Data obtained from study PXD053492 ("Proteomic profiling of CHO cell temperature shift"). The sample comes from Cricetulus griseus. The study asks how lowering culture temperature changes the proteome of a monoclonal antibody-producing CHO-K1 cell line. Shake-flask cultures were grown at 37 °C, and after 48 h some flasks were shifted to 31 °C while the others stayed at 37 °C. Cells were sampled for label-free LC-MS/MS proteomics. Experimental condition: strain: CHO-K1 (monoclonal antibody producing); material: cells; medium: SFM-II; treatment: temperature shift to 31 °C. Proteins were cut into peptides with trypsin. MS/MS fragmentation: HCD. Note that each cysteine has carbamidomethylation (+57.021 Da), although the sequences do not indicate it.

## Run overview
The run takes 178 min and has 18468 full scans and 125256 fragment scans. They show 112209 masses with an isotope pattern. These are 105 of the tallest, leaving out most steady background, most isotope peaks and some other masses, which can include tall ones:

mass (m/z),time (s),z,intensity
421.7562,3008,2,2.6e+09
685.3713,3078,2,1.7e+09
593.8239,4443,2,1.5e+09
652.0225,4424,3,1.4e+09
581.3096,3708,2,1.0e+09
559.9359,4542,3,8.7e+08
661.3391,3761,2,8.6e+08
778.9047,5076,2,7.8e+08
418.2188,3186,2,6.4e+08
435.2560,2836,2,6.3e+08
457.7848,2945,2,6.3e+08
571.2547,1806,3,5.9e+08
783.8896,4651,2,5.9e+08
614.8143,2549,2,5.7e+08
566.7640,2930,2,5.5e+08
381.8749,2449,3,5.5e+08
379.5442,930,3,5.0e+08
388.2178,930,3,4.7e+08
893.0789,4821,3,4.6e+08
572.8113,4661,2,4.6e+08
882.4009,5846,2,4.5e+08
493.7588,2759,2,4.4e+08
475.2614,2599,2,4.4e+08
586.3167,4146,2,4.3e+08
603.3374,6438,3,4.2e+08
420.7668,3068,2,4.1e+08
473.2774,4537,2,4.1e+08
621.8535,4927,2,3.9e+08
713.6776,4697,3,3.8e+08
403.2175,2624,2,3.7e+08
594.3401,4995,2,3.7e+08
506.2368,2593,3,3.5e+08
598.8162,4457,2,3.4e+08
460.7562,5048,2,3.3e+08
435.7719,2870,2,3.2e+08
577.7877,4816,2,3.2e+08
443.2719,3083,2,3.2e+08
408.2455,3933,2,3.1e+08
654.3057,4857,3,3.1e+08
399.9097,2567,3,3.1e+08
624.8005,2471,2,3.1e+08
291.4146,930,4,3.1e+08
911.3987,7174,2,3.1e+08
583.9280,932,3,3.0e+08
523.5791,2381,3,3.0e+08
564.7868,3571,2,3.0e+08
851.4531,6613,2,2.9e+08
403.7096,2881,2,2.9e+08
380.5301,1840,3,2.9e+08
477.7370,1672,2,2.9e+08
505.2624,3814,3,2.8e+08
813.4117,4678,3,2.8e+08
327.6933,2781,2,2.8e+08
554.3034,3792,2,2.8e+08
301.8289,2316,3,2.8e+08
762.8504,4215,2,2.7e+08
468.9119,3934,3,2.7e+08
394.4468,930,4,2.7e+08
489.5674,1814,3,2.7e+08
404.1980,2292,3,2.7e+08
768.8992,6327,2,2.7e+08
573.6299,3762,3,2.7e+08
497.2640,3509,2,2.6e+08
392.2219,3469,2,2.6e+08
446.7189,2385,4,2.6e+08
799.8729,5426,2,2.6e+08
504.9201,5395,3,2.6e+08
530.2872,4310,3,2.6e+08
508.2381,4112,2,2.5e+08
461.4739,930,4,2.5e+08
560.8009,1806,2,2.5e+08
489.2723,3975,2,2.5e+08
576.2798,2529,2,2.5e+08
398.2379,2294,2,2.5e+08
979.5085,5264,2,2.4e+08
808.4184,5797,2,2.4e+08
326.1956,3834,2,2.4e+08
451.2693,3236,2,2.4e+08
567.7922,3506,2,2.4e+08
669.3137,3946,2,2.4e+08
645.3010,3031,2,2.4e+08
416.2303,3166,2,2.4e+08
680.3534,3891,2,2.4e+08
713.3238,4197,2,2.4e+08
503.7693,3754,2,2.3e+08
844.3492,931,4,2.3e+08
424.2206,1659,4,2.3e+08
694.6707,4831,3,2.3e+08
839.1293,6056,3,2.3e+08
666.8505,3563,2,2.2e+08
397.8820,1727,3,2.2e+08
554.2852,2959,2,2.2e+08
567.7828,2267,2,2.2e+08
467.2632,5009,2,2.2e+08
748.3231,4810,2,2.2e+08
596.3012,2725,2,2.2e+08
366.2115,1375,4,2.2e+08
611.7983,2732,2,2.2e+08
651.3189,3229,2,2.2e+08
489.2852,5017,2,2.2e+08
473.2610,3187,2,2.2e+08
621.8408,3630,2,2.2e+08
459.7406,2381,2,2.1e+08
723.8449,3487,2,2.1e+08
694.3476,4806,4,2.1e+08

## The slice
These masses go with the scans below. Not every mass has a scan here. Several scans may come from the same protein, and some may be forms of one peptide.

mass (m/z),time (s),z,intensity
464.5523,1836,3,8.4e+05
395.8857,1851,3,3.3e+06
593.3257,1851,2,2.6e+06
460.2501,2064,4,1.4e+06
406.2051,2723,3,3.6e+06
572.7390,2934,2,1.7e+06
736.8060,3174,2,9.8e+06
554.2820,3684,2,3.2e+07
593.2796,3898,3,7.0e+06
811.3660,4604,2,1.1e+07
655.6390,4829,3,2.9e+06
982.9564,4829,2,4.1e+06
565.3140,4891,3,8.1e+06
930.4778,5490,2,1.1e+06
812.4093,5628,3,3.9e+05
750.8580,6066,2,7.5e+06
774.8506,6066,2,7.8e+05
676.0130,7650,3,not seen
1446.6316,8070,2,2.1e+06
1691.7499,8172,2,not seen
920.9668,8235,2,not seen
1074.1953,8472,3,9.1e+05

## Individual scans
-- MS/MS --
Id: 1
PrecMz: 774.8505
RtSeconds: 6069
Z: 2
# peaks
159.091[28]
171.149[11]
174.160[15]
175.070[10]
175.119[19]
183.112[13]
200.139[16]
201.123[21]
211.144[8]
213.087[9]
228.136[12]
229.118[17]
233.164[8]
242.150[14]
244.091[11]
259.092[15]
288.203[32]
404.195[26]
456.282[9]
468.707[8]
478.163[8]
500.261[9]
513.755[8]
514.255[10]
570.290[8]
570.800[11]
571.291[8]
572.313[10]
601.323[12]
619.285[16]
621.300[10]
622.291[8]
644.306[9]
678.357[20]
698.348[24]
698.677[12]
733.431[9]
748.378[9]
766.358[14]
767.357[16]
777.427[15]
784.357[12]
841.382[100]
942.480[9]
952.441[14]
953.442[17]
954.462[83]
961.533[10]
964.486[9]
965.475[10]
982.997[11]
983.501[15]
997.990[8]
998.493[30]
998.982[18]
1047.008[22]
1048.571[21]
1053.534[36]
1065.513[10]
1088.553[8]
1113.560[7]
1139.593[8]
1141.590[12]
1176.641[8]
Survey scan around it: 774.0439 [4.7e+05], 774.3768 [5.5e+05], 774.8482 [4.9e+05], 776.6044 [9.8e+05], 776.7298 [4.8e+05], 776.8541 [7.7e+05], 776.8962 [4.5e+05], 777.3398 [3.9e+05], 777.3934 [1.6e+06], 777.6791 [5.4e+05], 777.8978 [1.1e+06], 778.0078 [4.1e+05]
Possible identities: {"SSSSM(ox)VLGYW(diox)DIR": "strong"}
Annotated peaks: y1 at 175.12, y2 at 288.20, y4 at 621.30, y5 at 784.36, y6 at 841.38, y7 at 954.46, y8 at 1053.53, y10 2+ at 644.31, b2 at 175.07, y5-H2O at 766.36, b3-H2O at 244.09, b5-H2O at 478.16, imm W at 159.09

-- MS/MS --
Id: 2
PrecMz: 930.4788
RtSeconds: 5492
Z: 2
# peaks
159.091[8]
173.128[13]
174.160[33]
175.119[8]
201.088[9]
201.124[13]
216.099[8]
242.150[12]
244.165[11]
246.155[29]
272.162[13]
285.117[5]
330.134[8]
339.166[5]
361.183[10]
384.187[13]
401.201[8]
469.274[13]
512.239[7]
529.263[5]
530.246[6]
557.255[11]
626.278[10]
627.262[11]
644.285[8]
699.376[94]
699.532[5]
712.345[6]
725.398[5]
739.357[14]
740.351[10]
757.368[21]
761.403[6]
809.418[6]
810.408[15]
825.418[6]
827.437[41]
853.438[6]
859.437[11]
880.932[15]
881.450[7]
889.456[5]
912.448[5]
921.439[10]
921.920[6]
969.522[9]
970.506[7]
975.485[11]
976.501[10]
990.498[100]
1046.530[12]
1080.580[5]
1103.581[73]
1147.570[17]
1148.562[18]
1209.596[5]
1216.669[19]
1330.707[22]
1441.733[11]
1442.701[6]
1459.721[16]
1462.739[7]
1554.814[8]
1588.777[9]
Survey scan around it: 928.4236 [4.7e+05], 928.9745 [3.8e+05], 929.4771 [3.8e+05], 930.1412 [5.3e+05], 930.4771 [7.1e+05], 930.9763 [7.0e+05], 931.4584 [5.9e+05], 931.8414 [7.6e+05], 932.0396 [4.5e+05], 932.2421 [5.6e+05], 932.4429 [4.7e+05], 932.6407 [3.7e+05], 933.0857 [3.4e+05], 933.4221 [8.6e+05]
Possible identities: {"SLAEENLLYQPQLDAR": "very strong"}
Annotated peaks: y1 at 175.12, y2 at 246.16, y3 at 361.18, y6 at 699.38, y7 at 827.44, y8 at 990.50, y9 at 1103.58, y10 at 1216.67, y11 at 1330.71, y13 at 1588.78, b2 at 201.12, b3 at 272.16, b4 at 401.20, b5 at 530.25, b6 at 644.29, b7 at 757.37, y7-H2O at 809.42, y7-NH3 at 810.41, y12-H2O at 1441.73, y12-NH3 at 1442.70, b5-H2O at 512.24, b6-H2O at 626.28, b6-NH3 at 627.26, b7-H2O at 739.36, b7-NH3 at 740.35, b8-NH3 at 853.44, a2 at 173.13, a3 at 244.17, internal-AE at 201.09, internal-QL at 242.15

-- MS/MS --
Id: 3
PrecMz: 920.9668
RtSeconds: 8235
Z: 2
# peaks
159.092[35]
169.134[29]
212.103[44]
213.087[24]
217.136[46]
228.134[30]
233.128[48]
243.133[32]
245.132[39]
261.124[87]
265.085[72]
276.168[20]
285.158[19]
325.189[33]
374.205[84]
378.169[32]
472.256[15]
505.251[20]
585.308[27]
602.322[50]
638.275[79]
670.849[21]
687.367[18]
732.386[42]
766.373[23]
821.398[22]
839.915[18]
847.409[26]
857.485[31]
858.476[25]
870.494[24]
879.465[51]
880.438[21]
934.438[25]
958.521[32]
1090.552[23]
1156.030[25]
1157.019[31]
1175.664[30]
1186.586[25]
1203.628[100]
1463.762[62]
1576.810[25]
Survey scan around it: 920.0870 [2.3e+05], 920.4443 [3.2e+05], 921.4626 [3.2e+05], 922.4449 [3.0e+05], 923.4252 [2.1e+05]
Possible identities: {"FKLDLDFPNLPYLMD": "strong"}
Annotated peaks: y2 at 265.09, y3 at 378.17, y5 at 638.28, b2 at 276.17, b6 at 732.39, b7 at 879.47, b9 at 1090.55, b10 at 1203.63, b10 2+ at 602.32, b12 at 1463.76, b13 at 1576.81, y7-H2O at 847.41, b8-H2O at 958.52, internal-PNL at 325.19, internal-LPY at 374.21, internal-FPNL at 472.26

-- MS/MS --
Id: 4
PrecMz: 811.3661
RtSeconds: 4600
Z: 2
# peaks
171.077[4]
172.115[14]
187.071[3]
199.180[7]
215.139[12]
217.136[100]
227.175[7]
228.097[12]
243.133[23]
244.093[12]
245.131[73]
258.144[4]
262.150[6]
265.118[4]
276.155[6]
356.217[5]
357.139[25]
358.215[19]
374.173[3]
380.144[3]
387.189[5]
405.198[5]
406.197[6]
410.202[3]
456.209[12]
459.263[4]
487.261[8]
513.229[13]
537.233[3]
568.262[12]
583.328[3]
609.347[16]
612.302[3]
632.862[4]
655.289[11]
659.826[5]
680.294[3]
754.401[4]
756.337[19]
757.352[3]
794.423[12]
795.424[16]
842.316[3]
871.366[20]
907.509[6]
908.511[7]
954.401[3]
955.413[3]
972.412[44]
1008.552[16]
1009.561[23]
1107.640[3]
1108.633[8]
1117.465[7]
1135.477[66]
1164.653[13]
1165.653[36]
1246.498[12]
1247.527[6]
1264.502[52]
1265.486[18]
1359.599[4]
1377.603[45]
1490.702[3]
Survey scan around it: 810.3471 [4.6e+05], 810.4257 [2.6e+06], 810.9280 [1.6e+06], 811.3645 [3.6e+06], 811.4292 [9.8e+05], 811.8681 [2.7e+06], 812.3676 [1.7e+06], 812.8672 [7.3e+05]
Possible identities: {"MLLEYTDTSYEEK": "very strong"}
Annotated peaks: y2 at 276.16, y3 at 405.20, y4 at 568.26, y5 at 655.29, y6 at 756.34, y7 at 871.37, y8 at 972.41, y9 at 1135.48, y11 at 1377.60, y12 at 1490.70, b2 at 245.13, b3 at 358.22, b4 at 487.26, y2-H2O at 258.14, y3-H2O at 387.19, y8-H2O at 954.40, y9-H2O at 1117.47, y10-H2O at 1246.50, y11-H2O at 1359.60, y11-H2O 2+ at 680.29, a2 at 217.14, a4 at 459.26, internal-LL-CO at 199.18, internal-LE-CO at 215.14, internal-LL at 227.18, internal-LE at 243.13, internal-YT at 265.12, internal-LLE at 356.22, internal-YTD at 380.14, internal-LEY at 406.20, y8-H2O 13C at 955.41

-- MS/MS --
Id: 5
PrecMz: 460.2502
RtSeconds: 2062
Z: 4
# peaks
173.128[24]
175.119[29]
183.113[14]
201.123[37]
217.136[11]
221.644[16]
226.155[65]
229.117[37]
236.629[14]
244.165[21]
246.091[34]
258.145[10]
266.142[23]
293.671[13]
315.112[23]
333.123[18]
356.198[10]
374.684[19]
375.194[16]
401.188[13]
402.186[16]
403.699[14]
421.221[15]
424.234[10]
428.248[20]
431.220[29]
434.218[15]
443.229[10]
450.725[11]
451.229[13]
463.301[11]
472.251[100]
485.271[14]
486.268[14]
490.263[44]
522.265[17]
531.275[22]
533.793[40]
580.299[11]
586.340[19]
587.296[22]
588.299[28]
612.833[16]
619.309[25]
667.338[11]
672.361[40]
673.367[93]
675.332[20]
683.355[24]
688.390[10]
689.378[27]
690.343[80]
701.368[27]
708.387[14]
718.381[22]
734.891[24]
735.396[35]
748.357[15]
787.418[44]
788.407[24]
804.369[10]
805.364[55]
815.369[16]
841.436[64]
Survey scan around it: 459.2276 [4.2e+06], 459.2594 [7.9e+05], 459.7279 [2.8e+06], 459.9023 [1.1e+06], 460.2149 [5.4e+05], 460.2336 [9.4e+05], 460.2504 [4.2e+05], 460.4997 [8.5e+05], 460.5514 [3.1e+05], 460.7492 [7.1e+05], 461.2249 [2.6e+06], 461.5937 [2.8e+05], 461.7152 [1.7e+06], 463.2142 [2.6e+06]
Possible identities: {"SGPKPFSAPKPQTSPSPK": "strong", "RIVDLHSRIEESIDR": "very weak"}
More than one sequence is compatible with the scan.
Annotated peaks (first sequence): y2 at 244.17, y4 at 428.25, y5 2+ at 258.15, y8 at 841.44, y8 2+ at 421.22, y9 2+ at 485.27, y10 2+ at 533.79, y10 3+ at 356.20, y12 2+ at 612.83, y14 2+ at 734.89, y14 3+ at 490.26, y16 4+ at 424.23, b7 at 701.37, y2-H2O at 226.16, b7-H2O at 683.36, a7 at 673.37, y14 2+ 13C at 735.40
Another precursor seems to contribute: MNSLPAER [z=2] - y1 at 175.12, b2 at 246.09, b3 at 333.12, y3 at 375.19, y4 at 472.25, y6 at 672.36

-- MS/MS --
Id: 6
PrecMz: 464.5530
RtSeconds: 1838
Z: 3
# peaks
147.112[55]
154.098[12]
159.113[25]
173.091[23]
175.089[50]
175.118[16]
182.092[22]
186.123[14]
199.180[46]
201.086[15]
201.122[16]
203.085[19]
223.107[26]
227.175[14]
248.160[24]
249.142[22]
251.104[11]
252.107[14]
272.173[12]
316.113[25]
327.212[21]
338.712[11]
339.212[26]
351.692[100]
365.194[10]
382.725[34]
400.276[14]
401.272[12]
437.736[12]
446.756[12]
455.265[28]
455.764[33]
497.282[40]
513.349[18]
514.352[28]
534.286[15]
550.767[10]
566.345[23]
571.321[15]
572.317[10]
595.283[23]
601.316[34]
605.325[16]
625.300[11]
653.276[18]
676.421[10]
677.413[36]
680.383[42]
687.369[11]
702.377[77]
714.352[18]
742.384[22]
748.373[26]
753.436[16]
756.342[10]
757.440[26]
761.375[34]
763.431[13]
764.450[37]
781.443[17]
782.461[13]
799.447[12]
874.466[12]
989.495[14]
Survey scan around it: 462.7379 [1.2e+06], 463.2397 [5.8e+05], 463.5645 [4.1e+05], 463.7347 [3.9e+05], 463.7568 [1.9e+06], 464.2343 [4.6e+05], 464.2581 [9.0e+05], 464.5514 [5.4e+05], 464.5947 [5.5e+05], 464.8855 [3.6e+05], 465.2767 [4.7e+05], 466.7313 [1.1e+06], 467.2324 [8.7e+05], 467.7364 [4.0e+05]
Possible identities: {"AMAEDLGDQDKAK": "strong"}
Annotated peaks: y1 at 147.11, y7 at 761.38, y8 at 874.47, y8 2+ at 437.74, y9 at 989.50, y11 2+ at 595.28, b2 at 203.09, y2-NH3 at 201.12, y5-H2O at 571.32, y10-H2O 2+ at 550.77, a2 at 175.09

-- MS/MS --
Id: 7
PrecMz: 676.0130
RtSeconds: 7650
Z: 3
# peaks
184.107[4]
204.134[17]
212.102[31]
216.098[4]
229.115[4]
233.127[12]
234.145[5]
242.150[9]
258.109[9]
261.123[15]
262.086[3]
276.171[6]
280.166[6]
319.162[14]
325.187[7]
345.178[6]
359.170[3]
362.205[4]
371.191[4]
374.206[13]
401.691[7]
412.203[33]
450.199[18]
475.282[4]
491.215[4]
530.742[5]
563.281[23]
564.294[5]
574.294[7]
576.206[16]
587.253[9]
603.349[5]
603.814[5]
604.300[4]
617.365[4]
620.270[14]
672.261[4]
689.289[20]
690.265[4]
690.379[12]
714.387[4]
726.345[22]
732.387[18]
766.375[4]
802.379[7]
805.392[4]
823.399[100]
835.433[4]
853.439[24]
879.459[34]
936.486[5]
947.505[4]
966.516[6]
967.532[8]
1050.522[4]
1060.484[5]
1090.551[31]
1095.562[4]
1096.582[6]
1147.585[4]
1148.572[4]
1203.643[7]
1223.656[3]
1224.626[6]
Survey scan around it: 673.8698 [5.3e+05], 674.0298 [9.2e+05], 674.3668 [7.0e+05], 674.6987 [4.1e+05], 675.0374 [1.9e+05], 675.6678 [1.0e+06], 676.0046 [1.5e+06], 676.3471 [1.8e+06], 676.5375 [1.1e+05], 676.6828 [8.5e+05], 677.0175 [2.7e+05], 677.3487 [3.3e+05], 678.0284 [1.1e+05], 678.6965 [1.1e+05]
Relative to scan 3, the neutral mass is about 185.10 Da heavier. Recurring here: scan 3's b2, b6, b7, b9 and b10. Moved by the same mass: that scan's y3 to 563.28 (y5 here).
Possible identities: {"FKLDLDFPNLPYLMDGK": "very strong"}
Annotated peaks: y2 at 204.13, y3 at 319.16, y4 at 450.20, y5 at 563.28, y6 at 726.35, y7 at 823.40, y7 2+ at 412.20, y8 at 936.49, y9 at 1050.52, y10 at 1147.59, y10 2+ at 574.29, b2 at 276.17, b5 at 617.37, b6 at 732.39, b7 at 879.46, b9 at 1090.55, b10 at 1203.64, y7-H2O at 805.39, b6-H2O at 714.39, internal-PN-CO at 184.11, internal-PN at 212.10, internal-PY-CO at 233.13, internal-PY at 261.12, internal-PNL at 325.19, internal-FPN at 359.17, internal-LPY at 374.21, internal-DLDF at 491.22, internal-PYLMD at 620.27
Another precursor seems to contribute: NM(ox)ADQIIQEIYSQIQSK [z=3] - y2 at 234.15, b2 at 262.09, y3 at 362.21, b5 at 576.21, y5 at 603.35, b6 at 689.29, y6 at 690.38, b7 at 802.38, y7 at 853.44, y9 at 1095.56

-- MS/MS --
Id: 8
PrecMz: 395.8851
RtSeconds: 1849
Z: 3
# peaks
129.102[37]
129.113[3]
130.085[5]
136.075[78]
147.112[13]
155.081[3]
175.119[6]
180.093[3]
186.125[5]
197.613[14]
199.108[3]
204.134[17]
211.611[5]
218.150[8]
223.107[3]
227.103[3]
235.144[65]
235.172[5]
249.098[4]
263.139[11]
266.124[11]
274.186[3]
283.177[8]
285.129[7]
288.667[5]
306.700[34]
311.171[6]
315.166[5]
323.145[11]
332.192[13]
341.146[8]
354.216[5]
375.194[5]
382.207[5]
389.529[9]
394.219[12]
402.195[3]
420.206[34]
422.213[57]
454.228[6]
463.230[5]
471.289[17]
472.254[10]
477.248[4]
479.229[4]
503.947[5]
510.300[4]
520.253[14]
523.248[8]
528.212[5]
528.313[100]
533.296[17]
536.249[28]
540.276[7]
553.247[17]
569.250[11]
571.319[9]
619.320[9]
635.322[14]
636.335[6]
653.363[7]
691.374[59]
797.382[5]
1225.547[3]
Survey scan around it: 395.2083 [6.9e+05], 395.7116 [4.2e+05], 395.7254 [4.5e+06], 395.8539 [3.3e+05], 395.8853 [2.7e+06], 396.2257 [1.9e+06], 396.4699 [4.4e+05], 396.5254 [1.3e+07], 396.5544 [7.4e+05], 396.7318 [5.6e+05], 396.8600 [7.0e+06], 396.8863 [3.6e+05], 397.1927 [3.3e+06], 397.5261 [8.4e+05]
Possible identities: {"AKPENIISEGK": "strong"}
Annotated peaks: y1 at 147.11, y2 at 204.13, y4 at 420.21, y5 at 533.30, b5 at 540.28, b6 at 653.36, y1-H2O at 129.10, y1-NH3 at 130.09, y2-H2O at 186.13, y3-H2O at 315.17, y4-H2O at 402.20, b5-NH3 at 523.25, b6-NH3 at 636.34

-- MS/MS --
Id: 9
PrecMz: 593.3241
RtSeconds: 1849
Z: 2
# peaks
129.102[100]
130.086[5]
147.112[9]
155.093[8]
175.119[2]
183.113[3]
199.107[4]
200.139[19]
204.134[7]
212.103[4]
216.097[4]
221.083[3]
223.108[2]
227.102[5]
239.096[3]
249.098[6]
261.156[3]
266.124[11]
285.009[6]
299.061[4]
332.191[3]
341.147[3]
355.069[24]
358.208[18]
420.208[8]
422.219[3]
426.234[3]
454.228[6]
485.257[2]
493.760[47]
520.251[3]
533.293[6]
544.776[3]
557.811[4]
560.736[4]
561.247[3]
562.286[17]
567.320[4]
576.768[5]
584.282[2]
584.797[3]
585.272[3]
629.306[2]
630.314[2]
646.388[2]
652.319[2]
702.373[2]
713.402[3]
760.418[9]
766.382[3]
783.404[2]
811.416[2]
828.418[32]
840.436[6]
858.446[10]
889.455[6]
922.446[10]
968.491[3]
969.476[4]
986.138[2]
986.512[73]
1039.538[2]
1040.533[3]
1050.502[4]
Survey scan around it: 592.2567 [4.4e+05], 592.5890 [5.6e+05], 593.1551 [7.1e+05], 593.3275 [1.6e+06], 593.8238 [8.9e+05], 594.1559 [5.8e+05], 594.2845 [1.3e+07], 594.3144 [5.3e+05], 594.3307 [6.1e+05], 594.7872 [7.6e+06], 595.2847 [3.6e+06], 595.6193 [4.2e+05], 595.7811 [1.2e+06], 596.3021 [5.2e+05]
The same neutral mass as scan 8, in a different charge state and at about the same time. The peaks in common include scan 8's y1, y2, y4 and y5.
Possible identities: {"AKPENIISEGK": "very strong"}
Annotated peaks: y1 at 147.11, y2 at 204.13, y4 at 420.21, y5 at 533.29, y7 at 760.42, y8 at 889.46, y9 at 986.51, y9 2+ at 493.76, y10 2+ at 557.81, b2 at 200.14, b4 at 426.23, b10 at 1039.54, y1-H2O at 129.10, y1-NH3 at 130.09, b2-NH3 at 183.11, internal-PEN at 341.15, internal-PENI at 454.23, b10 13C at 1040.53

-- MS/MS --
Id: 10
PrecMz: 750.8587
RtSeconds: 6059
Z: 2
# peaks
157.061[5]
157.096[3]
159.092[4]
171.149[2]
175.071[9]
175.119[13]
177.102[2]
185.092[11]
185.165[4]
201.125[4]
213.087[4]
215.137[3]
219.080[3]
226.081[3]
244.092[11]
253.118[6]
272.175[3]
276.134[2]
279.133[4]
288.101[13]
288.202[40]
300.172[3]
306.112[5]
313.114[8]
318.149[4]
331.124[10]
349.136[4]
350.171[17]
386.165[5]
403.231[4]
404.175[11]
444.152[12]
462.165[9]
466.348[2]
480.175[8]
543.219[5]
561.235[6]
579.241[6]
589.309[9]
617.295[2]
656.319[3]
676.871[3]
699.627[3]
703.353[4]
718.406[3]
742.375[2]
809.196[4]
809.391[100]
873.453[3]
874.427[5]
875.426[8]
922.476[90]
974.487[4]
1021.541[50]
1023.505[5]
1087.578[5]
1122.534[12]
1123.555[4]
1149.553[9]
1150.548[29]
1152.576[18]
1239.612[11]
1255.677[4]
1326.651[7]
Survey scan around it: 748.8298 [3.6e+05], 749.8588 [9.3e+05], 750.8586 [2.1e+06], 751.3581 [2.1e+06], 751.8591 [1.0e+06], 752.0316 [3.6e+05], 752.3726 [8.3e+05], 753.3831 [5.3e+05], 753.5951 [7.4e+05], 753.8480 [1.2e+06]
Against scan 1, this peptide measures about 47.98 Da lighter. The peaks in common include scan 1's b2, y1 and y2.
Possible identities: {"SSSSMVLGYWDIR": "very strong"}
Annotated peaks: y1 at 175.12, y2 at 288.20, y3 at 403.23, y4 at 589.31, y6 at 809.39, y7 at 922.48, y8 at 1021.54, y9 at 1152.58, y10 at 1239.61, y11 at 1326.65, b2 at 175.07, b4 at 349.14, b5 at 480.18, b6 at 579.24, b2-H2O at 157.06, b3-H2O at 244.09, b4-H2O at 331.12, b5-H2O at 462.17, b6-H2O at 561.24, internal-SM at 219.08, internal-SSM-H2O at 288.10, internal-SSM at 306.11, internal-SMV at 318.15, imm W at 159.09

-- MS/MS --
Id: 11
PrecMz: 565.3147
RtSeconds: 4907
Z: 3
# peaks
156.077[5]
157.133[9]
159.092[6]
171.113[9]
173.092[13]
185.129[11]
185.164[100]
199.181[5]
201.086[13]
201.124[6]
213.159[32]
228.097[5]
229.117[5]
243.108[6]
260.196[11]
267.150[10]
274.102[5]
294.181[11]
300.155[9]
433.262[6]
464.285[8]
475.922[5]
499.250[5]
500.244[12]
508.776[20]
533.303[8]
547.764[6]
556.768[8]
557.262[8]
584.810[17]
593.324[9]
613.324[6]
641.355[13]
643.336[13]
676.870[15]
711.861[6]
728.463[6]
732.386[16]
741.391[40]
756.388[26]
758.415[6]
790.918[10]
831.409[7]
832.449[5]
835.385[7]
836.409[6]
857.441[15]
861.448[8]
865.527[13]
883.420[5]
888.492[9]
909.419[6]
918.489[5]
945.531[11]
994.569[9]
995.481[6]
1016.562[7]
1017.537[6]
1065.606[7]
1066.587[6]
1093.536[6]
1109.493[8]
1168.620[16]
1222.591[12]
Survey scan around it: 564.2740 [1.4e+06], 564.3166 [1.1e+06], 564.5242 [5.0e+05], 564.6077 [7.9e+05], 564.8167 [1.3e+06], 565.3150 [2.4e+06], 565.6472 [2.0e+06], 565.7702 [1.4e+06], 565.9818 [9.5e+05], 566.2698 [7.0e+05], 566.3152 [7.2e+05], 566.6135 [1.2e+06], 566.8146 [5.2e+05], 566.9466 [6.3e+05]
Possible identities: not identified

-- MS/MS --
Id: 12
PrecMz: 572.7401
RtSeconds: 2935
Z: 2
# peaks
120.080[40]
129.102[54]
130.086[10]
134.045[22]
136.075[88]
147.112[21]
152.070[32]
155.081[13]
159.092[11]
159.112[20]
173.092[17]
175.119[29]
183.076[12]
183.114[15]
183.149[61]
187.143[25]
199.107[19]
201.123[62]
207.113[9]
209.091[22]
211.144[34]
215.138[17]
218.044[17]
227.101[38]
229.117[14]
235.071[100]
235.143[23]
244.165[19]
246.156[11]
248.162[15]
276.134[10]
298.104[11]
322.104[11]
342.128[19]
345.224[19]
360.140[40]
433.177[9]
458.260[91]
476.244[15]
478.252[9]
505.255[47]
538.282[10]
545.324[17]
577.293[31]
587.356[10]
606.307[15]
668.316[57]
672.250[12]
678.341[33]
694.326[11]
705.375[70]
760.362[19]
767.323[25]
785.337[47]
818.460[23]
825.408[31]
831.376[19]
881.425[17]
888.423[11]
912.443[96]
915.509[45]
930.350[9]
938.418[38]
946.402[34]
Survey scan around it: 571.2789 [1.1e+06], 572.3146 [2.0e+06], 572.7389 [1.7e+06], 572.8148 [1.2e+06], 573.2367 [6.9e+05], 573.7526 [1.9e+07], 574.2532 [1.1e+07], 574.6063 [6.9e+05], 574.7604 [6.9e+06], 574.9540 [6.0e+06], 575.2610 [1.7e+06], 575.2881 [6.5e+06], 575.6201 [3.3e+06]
Possible identities: {"LTWHSCPED": "weak"}
Annotated peaks: y1 at 134.05, y3 at 360.14, y7 at 930.35, b2 at 215.14, b4 at 538.28, b6 at 785.34, y3-H2O at 342.13, b6-H2O at 767.32, a2 at 187.14, imm W at 159.09

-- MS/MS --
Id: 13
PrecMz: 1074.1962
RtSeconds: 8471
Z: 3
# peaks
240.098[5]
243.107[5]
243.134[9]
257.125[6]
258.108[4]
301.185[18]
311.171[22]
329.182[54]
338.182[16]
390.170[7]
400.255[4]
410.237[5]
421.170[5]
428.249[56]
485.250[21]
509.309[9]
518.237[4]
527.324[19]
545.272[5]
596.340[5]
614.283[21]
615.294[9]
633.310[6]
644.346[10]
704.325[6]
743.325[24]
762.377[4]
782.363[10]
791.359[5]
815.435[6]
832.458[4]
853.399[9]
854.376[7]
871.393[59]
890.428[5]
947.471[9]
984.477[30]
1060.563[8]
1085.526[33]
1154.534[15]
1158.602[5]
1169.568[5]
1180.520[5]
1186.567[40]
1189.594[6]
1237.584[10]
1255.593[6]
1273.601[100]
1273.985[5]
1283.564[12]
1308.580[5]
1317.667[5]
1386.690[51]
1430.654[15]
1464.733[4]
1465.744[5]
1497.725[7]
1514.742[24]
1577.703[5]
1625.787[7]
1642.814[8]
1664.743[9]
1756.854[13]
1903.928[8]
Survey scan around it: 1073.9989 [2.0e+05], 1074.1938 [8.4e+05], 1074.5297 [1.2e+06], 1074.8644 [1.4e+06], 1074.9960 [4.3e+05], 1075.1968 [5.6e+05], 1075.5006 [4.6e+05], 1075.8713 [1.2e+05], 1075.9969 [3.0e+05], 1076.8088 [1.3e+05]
Possible identities: {"NTLVVSFADLEQFNQQLSTTIQEEFYR": "very strong"}
Annotated peaks: y2 at 338.18, y3 at 485.25, y4 at 614.28, y5 at 743.33, y6 at 871.39, y7 at 984.48, y8 at 1085.53, y9 at 1186.57, y10 at 1273.60, y11 at 1386.69, y12 at 1514.74, y13 at 1642.81, y14 at 1756.85, y15 at 1903.93, b3 at 329.18, b4 at 428.25, b5 at 527.32, b8 at 832.46, b9 at 947.47, b10 at 1060.56, b11 at 1189.59, b12 at 1317.67, b13 at 1464.73, y6-NH3 at 854.38, y10-H2O at 1255.59, y12-NH3 at 1497.73, y13-NH3 at 1625.79, b3-H2O at 311.17, b4-H2O at 410.24, b5-H2O at 509.31, b6-H2O at 596.34, b8-NH3 at 815.44, a3 at 301.19, a4 at 400.26, internal-EQ-H2O at 240.10, internal-NQ at 243.11, internal-QQ at 257.13, internal-EQ at 258.11, internal-SFAD at 421.17, internal-QFNQ at 518.24, b13 13C at 1465.74
Another precursor seems to contribute: IEIESFFEGEDFSETLTR [z=2] - b2 at 243.13, y10 at 1154.53, y11 at 1283.56, y13 at 1577.70, y14 at 1664.74

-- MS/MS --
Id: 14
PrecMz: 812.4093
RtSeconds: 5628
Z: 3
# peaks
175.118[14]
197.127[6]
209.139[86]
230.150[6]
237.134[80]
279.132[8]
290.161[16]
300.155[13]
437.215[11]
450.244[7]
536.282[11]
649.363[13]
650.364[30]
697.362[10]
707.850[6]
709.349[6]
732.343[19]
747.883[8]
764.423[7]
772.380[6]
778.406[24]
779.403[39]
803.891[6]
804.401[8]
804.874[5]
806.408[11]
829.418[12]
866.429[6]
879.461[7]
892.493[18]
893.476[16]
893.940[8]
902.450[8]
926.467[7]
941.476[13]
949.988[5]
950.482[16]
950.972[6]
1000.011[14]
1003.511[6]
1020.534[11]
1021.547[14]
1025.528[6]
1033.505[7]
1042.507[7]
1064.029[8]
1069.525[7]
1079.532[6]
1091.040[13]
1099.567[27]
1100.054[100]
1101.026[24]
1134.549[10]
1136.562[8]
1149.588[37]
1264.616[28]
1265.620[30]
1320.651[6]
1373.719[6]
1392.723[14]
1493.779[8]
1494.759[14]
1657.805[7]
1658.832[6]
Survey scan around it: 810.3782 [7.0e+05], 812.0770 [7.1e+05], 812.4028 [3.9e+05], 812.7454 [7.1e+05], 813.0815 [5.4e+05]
Possible identities: {"HVAEVLEYTKDEQ(deam)LESLFQR": "very strong"}
Annotated peaks: y1 at 175.12, y3 at 450.24, y5 at 650.36, y6 at 779.40, y7 at 892.49, y8 at 1021.55, y10 at 1265.62, y11 2+ at 697.36, y12 at 1494.76, y12 2+ at 747.88, y13 at 1657.81, y13 2+ at 829.42, y14 2+ at 893.94, y15 2+ at 950.48, y16 2+ at 1000.01, y18 2+ at 1100.05, y19 2+ at 1149.59, b2 at 237.13, b4 at 437.22, b5 at 536.28, b6 at 649.36, b7 at 778.41, b8 at 941.48, b9 at 1042.51, b12 2+ at 707.85, b13 2+ at 772.38, y8-H2O at 1003.51, y18-H2O 2+ at 1091.04, b3-H2O at 290.16, a2 at 209.14, parent-H2O 3+ at 806.41, internal-TK at 230.15, internal-VAE at 300.16

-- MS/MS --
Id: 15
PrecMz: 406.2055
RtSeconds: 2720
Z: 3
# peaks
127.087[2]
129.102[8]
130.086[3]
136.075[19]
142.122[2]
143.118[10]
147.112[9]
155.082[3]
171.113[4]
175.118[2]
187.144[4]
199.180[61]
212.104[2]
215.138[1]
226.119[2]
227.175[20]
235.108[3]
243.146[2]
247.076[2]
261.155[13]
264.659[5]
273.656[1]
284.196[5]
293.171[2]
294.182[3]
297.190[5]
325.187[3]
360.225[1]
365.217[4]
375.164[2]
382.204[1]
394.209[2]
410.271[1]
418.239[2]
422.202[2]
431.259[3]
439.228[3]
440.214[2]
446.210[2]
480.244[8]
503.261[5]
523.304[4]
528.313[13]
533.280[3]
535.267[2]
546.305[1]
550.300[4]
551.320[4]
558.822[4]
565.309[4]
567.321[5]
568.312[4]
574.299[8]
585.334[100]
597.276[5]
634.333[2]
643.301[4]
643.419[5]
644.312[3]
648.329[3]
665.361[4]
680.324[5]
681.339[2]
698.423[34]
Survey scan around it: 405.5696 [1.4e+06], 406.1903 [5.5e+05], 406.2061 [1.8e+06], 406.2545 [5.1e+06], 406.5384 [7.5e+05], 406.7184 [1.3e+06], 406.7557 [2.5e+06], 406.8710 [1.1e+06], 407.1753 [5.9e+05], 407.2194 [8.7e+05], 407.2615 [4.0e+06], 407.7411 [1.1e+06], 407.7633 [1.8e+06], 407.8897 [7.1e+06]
Possible identities: {"KPGYGAYDAFK": "strong"}
Annotated peaks: y1 at 147.11, y2 at 294.18, y3 at 365.22, y4 at 480.24, y5 at 643.30, b5 at 503.26, b6 at 574.30, y1-H2O at 129.10, y1-NH3 at 130.09, a6 at 546.31, imm Y at 136.08
Another precursor seems to contribute: ILGPGLNK [z=2] - b2 at 227.18, y2 at 261.16, b3 at 284.20, y4 at 431.26, y5 at 528.31, y6 at 585.33

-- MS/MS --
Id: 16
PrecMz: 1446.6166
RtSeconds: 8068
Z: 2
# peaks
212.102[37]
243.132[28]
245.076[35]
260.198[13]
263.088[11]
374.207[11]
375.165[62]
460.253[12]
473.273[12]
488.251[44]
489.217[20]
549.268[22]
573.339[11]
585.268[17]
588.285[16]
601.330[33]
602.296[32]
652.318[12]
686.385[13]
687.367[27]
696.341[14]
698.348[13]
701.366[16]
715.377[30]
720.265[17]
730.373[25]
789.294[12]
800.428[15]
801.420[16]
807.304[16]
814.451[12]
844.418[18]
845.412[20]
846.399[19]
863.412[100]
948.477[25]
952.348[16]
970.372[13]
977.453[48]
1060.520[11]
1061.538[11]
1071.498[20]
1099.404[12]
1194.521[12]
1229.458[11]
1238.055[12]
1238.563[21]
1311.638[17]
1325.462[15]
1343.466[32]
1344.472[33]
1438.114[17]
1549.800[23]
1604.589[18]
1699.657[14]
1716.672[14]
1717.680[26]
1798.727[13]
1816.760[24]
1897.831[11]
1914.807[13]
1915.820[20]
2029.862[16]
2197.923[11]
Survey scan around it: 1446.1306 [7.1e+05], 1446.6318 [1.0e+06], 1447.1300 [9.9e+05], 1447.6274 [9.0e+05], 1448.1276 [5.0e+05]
Possible identities: {"GSTEESESYEEDPYLVVNPNYLLED isolated at M+1": "very weak", "GSTEESESYEEDPYLVVN(deam)PNYLLED": "very weak"}
Deamidation and a 13C precursor both add about 1 Da.
Annotated peaks (first sequence): y2 at 263.09, y5 at 652.32, y7 at 863.41, y8 at 977.45, b7 at 720.27, b8 at 807.30, b9 at 970.37, b10 at 1099.40, b12 at 1343.47, b15 at 1716.67, b17 at 1914.81, y2-H2O at 245.08, y7-H2O at 845.41, y7-NH3 at 846.40, b8-H2O at 789.29, b9-H2O at 952.35, b12-H2O at 1325.46, internal-PYL at 374.21, internal-PNY at 375.17, internal-PYLV at 473.27, internal-PNYL at 488.25, internal-PNYLL at 601.33, internal-PYLVVN at 686.39, internal-PNYLLE at 730.37, b12 13C at 1344.47, b15 13C at 1717.68, b17 13C at 1915.82

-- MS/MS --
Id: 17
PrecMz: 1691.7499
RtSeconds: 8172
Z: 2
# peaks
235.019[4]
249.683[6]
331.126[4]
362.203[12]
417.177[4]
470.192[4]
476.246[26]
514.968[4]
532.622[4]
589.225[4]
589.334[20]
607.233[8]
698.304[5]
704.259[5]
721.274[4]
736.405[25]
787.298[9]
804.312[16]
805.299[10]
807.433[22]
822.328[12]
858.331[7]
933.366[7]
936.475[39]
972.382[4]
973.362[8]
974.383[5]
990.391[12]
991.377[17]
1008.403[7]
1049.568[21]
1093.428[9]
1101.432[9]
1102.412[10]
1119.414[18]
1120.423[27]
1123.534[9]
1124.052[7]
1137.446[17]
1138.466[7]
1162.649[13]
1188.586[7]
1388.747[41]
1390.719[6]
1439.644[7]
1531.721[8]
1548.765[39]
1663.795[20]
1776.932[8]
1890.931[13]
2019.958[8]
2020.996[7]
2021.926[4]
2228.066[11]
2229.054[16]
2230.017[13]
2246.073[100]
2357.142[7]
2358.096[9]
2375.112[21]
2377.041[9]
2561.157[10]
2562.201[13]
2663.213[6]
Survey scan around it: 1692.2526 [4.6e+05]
Possible identities: {"GFTDADNTWEPEENLDCPELIEAFLNSQK": "very strong"}
Annotated peaks: y3 at 362.20, y4 at 476.25, y5 at 589.33, y6 at 736.41, y7 at 807.43, y8 at 936.48, y9 at 1049.57, y10 at 1162.65, y12 at 1388.75, y13 at 1548.77, y14 at 1663.80, y16 at 1890.93, y17 at 2019.96, y19 at 2246.07, y19 2+ at 1123.53, y20 at 2375.11, y21 at 2561.16, b6 at 607.23, b7 at 721.27, b8 at 822.33, b9 at 1008.40, b10 at 1137.45, y13-NH3 at 1531.72, y19-H2O at 2228.07, y19-NH3 at 2229.05, y20-H2O at 2357.14, y20-NH3 at 2358.10, b6-H2O at 589.23, b7-NH3 at 704.26, b8-H2O at 804.31, b8-NH3 at 805.30, b9-H2O at 990.39, b9-NH3 at 991.38, b10-NH3 at 1120.42, internal-DNT at 331.13, internal-TWE at 417.18

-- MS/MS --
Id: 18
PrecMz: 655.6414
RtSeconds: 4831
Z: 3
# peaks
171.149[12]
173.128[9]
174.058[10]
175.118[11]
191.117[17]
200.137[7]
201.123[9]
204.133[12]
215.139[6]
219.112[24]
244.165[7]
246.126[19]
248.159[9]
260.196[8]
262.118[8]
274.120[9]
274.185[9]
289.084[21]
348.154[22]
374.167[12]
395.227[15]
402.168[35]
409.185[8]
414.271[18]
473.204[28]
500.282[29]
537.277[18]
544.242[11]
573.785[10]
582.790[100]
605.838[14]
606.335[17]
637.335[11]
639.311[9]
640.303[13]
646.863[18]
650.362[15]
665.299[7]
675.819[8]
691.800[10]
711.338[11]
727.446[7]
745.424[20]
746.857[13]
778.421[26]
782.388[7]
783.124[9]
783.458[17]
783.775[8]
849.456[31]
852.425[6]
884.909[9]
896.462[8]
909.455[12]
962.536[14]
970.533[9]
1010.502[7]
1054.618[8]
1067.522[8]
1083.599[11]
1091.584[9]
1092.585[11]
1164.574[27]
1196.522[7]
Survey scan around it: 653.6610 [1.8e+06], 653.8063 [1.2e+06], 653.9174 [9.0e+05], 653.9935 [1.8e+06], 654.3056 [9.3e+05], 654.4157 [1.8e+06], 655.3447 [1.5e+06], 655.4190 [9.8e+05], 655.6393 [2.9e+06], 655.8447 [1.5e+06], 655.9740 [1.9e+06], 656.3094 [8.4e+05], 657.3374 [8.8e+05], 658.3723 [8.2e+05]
Possible identities: {"(ac)-MDLAAAADPGTGSQHPEVR": "very strong"}
Annotated peaks: y1 at 175.12, y2 at 274.19, y4 at 500.28, y5 at 637.34, y7 at 852.43, y8 at 909.46, y9 at 1010.50, y10 at 1067.52, y11 at 1164.57, y11 2+ at 582.79, y12 2+ at 640.30, y13 2+ at 675.82, y14 2+ at 711.34, y15 2+ at 746.86, b1 at 174.06, b2 at 289.08, b3 at 402.17, b4 at 473.20, b5 at 544.24, y11-H2O 2+ at 573.79, internal-TGSQ at 374.17
Another precursor seems to contribute: FAELAQIYAQR [z=2] - b2 at 219.11, b3 at 348.15, y4 at 537.28, y5 at 650.36, y6 at 778.42, y7 at 849.46, y8 at 962.54, y9 at 1091.58

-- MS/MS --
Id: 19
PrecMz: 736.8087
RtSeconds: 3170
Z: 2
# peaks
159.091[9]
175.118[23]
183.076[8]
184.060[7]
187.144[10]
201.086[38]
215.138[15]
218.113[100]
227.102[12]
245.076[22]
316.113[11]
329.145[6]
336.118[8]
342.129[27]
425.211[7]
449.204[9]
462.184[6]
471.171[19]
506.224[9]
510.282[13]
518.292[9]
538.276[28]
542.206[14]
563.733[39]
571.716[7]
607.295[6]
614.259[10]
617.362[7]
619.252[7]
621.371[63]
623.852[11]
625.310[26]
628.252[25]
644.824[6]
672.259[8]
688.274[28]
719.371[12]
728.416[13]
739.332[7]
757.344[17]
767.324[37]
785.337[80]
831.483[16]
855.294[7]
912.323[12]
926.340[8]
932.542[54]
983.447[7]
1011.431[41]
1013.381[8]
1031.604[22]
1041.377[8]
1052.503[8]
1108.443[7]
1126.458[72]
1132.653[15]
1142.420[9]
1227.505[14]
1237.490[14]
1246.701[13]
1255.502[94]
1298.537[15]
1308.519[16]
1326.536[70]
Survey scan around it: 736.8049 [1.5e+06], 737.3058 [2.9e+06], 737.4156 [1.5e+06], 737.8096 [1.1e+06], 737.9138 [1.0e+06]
Possible identities: {"LTWHSCPEDEAQ": "very strong"}
Annotated peaks: y2 at 218.11, y4 at 462.18, y6 at 688.27, b2 at 215.14, b4 at 538.28, b5 at 625.31, b6 at 785.34, b8 at 1011.43, b8 2+ at 506.22, b9 at 1126.46, b9 2+ at 563.73, b10 at 1255.50, b10 2+ at 628.25, b11 at 1326.54, y2-NH3 at 201.09, y3-H2O at 329.15, b5-H2O at 607.30, b6-H2O at 767.32, b9-H2O at 1108.44, b10-H2O at 1237.49, b10-H2O 2+ at 619.25, b11-H2O at 1308.52, a2 at 187.14, a4 at 510.28, a6 at 757.34, a10 at 1227.51, a11 at 1298.54, internal-PE at 227.10, internal-ED at 245.08, internal-DEA at 316.11, internal-PED at 342.13, internal-PEDE at 471.17, internal-PEDEA at 542.21, imm W at 159.09
Another precursor seems to contribute: AGVNTVTTLVENKK [z=2] - y4 at 518.29, y5 at 617.36, y8 at 932.54, y9 at 1031.60, y10 at 1132.65, y11 at 1246.70

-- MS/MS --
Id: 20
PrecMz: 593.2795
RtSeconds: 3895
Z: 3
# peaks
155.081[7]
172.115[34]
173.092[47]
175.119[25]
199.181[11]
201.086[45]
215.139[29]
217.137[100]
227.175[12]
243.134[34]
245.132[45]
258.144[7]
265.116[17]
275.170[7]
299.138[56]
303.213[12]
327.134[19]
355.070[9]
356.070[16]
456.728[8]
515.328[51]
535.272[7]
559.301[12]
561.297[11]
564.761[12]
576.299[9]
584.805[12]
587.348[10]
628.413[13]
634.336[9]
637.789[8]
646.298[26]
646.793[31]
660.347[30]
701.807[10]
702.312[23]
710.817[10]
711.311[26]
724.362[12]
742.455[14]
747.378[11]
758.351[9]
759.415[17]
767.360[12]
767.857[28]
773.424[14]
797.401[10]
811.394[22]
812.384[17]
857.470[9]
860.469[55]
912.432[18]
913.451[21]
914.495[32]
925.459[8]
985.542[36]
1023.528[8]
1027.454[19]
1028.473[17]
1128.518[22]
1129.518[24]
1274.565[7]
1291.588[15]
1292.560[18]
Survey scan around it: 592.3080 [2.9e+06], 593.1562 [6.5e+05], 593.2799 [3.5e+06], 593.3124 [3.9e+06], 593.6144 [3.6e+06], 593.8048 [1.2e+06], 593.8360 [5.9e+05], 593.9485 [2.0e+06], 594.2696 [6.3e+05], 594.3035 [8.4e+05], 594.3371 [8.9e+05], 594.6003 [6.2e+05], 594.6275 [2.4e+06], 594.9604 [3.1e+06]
Relative to scan 4, this peptide measures about 156.10 Da heavier. The peaks in common include scan 4's b2. Shifted by that mass: scan 4's y3 to 561.30 (y4 here), y4 to 724.36 (y5 here), y5 to 811.39 (y6 here), y6 to 912.43 (y7 here), y7 to 1027.45 (y8 here).
Possible identities: {"MLLEYTDTSYEEKR": "very strong"}
Annotated peaks: y1 at 175.12, y2 at 303.21, y4 at 561.30, y5 at 724.36, y6 at 811.39, y7 at 912.43, y7 2+ at 456.73, y8 at 1027.45, y9 at 1128.52, y9 2+ at 564.76, y10 at 1291.59, y10 2+ at 646.30, y11 2+ at 710.82, y12 2+ at 767.36, b2 at 245.13, y10-NH3 at 1274.57, y10-NH3 2+ at 637.79, y11-H2O 2+ at 701.81, y11-NH3 2+ at 702.31, y12-H2O 2+ at 758.35, a2 at 217.14, y10 2+ 13C at 646.79, y9 13C at 1129.52
Another precursor seems to contribute: AEAGDNLGALVR [z=2] - b2 at 201.09, y5 at 515.33, y6 at 628.41, y7 at 742.46, y10 at 985.54

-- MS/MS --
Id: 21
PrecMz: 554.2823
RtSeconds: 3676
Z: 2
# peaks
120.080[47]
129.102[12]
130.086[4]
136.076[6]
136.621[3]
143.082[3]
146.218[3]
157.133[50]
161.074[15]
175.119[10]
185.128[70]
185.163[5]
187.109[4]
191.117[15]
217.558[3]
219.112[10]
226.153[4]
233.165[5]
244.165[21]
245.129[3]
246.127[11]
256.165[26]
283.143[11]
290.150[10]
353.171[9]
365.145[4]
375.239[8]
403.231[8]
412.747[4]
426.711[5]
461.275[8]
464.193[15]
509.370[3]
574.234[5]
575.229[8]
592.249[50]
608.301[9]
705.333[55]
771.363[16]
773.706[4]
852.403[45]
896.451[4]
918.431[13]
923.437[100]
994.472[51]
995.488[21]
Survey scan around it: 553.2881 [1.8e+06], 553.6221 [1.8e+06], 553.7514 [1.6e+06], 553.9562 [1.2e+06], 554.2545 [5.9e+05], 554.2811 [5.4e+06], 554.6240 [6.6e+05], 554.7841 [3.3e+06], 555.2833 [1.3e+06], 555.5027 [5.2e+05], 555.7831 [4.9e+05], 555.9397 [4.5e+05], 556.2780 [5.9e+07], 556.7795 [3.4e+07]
Possible identities: {"IAAFLQCER": "very strong"}
Annotated peaks: y1 at 175.12, y3 at 464.19, y4 at 592.25, y5 at 705.33, y5 2+ at 353.17, y6 at 852.40, y7 at 923.44, y8 at 994.47, b2 at 185.13, b3 at 256.17, b4 at 403.23, y4-H2O at 574.23, y4-NH3 at 575.23, a2 at 157.13, a4 at 375.24, internal-AA at 143.08, internal-AF-CO at 191.12, internal-AF at 219.11, internal-AAF at 290.15, imm F at 120.08

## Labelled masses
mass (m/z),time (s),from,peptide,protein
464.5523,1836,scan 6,AMAEDLGDQDKAK,Rtf1
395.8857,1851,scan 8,AKPENIISEGK,Mpst
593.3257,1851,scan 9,AKPENIISEGK,Mpst
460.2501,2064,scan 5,SGPKPFSAPKPQTSPSPK,Cap1
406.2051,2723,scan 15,KPGYGAYDAFK,Eif2s1
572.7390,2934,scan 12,LTWHSCPED (only a guess),"Cbx3, if the peptide is right"
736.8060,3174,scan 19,LTWHSCPEDEAQ,Cbx3
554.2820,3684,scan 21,IAAFLQCER,Gstm3
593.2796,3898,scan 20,MLLEYTDTSYEEKR,Gstm3
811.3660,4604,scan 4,MLLEYTDTSYEEK,Gstm3
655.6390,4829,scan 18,(ac)-MDLAAAADPGTGSQHPEVR,Mcm6
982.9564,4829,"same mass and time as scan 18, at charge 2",(ac)-MDLAAAADPGTGSQHPEVR,Mcm6
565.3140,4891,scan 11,unknown,-
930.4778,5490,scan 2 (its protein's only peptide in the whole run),SLAEENLLYQPQLDAR,Vps37b (rests on one peptide)
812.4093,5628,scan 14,HVAEVLEYTKDEQ(deam)LESLFQR,Eif2s1
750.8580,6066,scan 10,SSSSMVLGYWDIR,Gstm3
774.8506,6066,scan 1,SSSSM(ox)VLGYW(diox)DIR,Gstm3
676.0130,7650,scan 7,FKLDLDFPNLPYLMDGK,Gstm3
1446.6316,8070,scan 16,GSTEESESYEEDPYLVVNPNYLLED isolated at M+1 (only a guess),"Mcm6, if the peptide is right"
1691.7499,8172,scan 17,GFTDADNTWEPEENLDCPELIEAFLNSQK,Cbx3
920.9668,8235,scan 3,FKLDLDFPNLPYLMD,Gstm3
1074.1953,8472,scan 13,NTLVVSFADLEQFNQQLSTTIQEEFYR,Mcm6

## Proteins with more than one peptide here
- Scans 1, 3, 4, 7, 10, 20 and 21: 6 peptides of Glutathione S-transferase (Gstm3, G3ILF1). These scans cover residues 5-17, 25-38, 57-73 and 200-208 of its 227 residues.
- Scans 13 and 18: 2 peptides of DNA replication licensing factor MCM6 (Mcm6, A0A8C2MPK3). These scans cover residues 1-19 and 59-85 of its 821 residues. Scan 16 may belong here too.
- Scans 14 and 15: 2 peptides of Eukaryotic translation initiation factor 2 subunit 1 (Eif2s1, G3H1M4). These scans cover residues 114-133 and 144-154 of its 315 residues.
- Scans 17 and 19: 2 peptides of Chromobox 3 (Cbx3, Q6E6J8). These scans cover residues 53-81 and 172-183 of its 183 residues. Scan 12 may belong here too.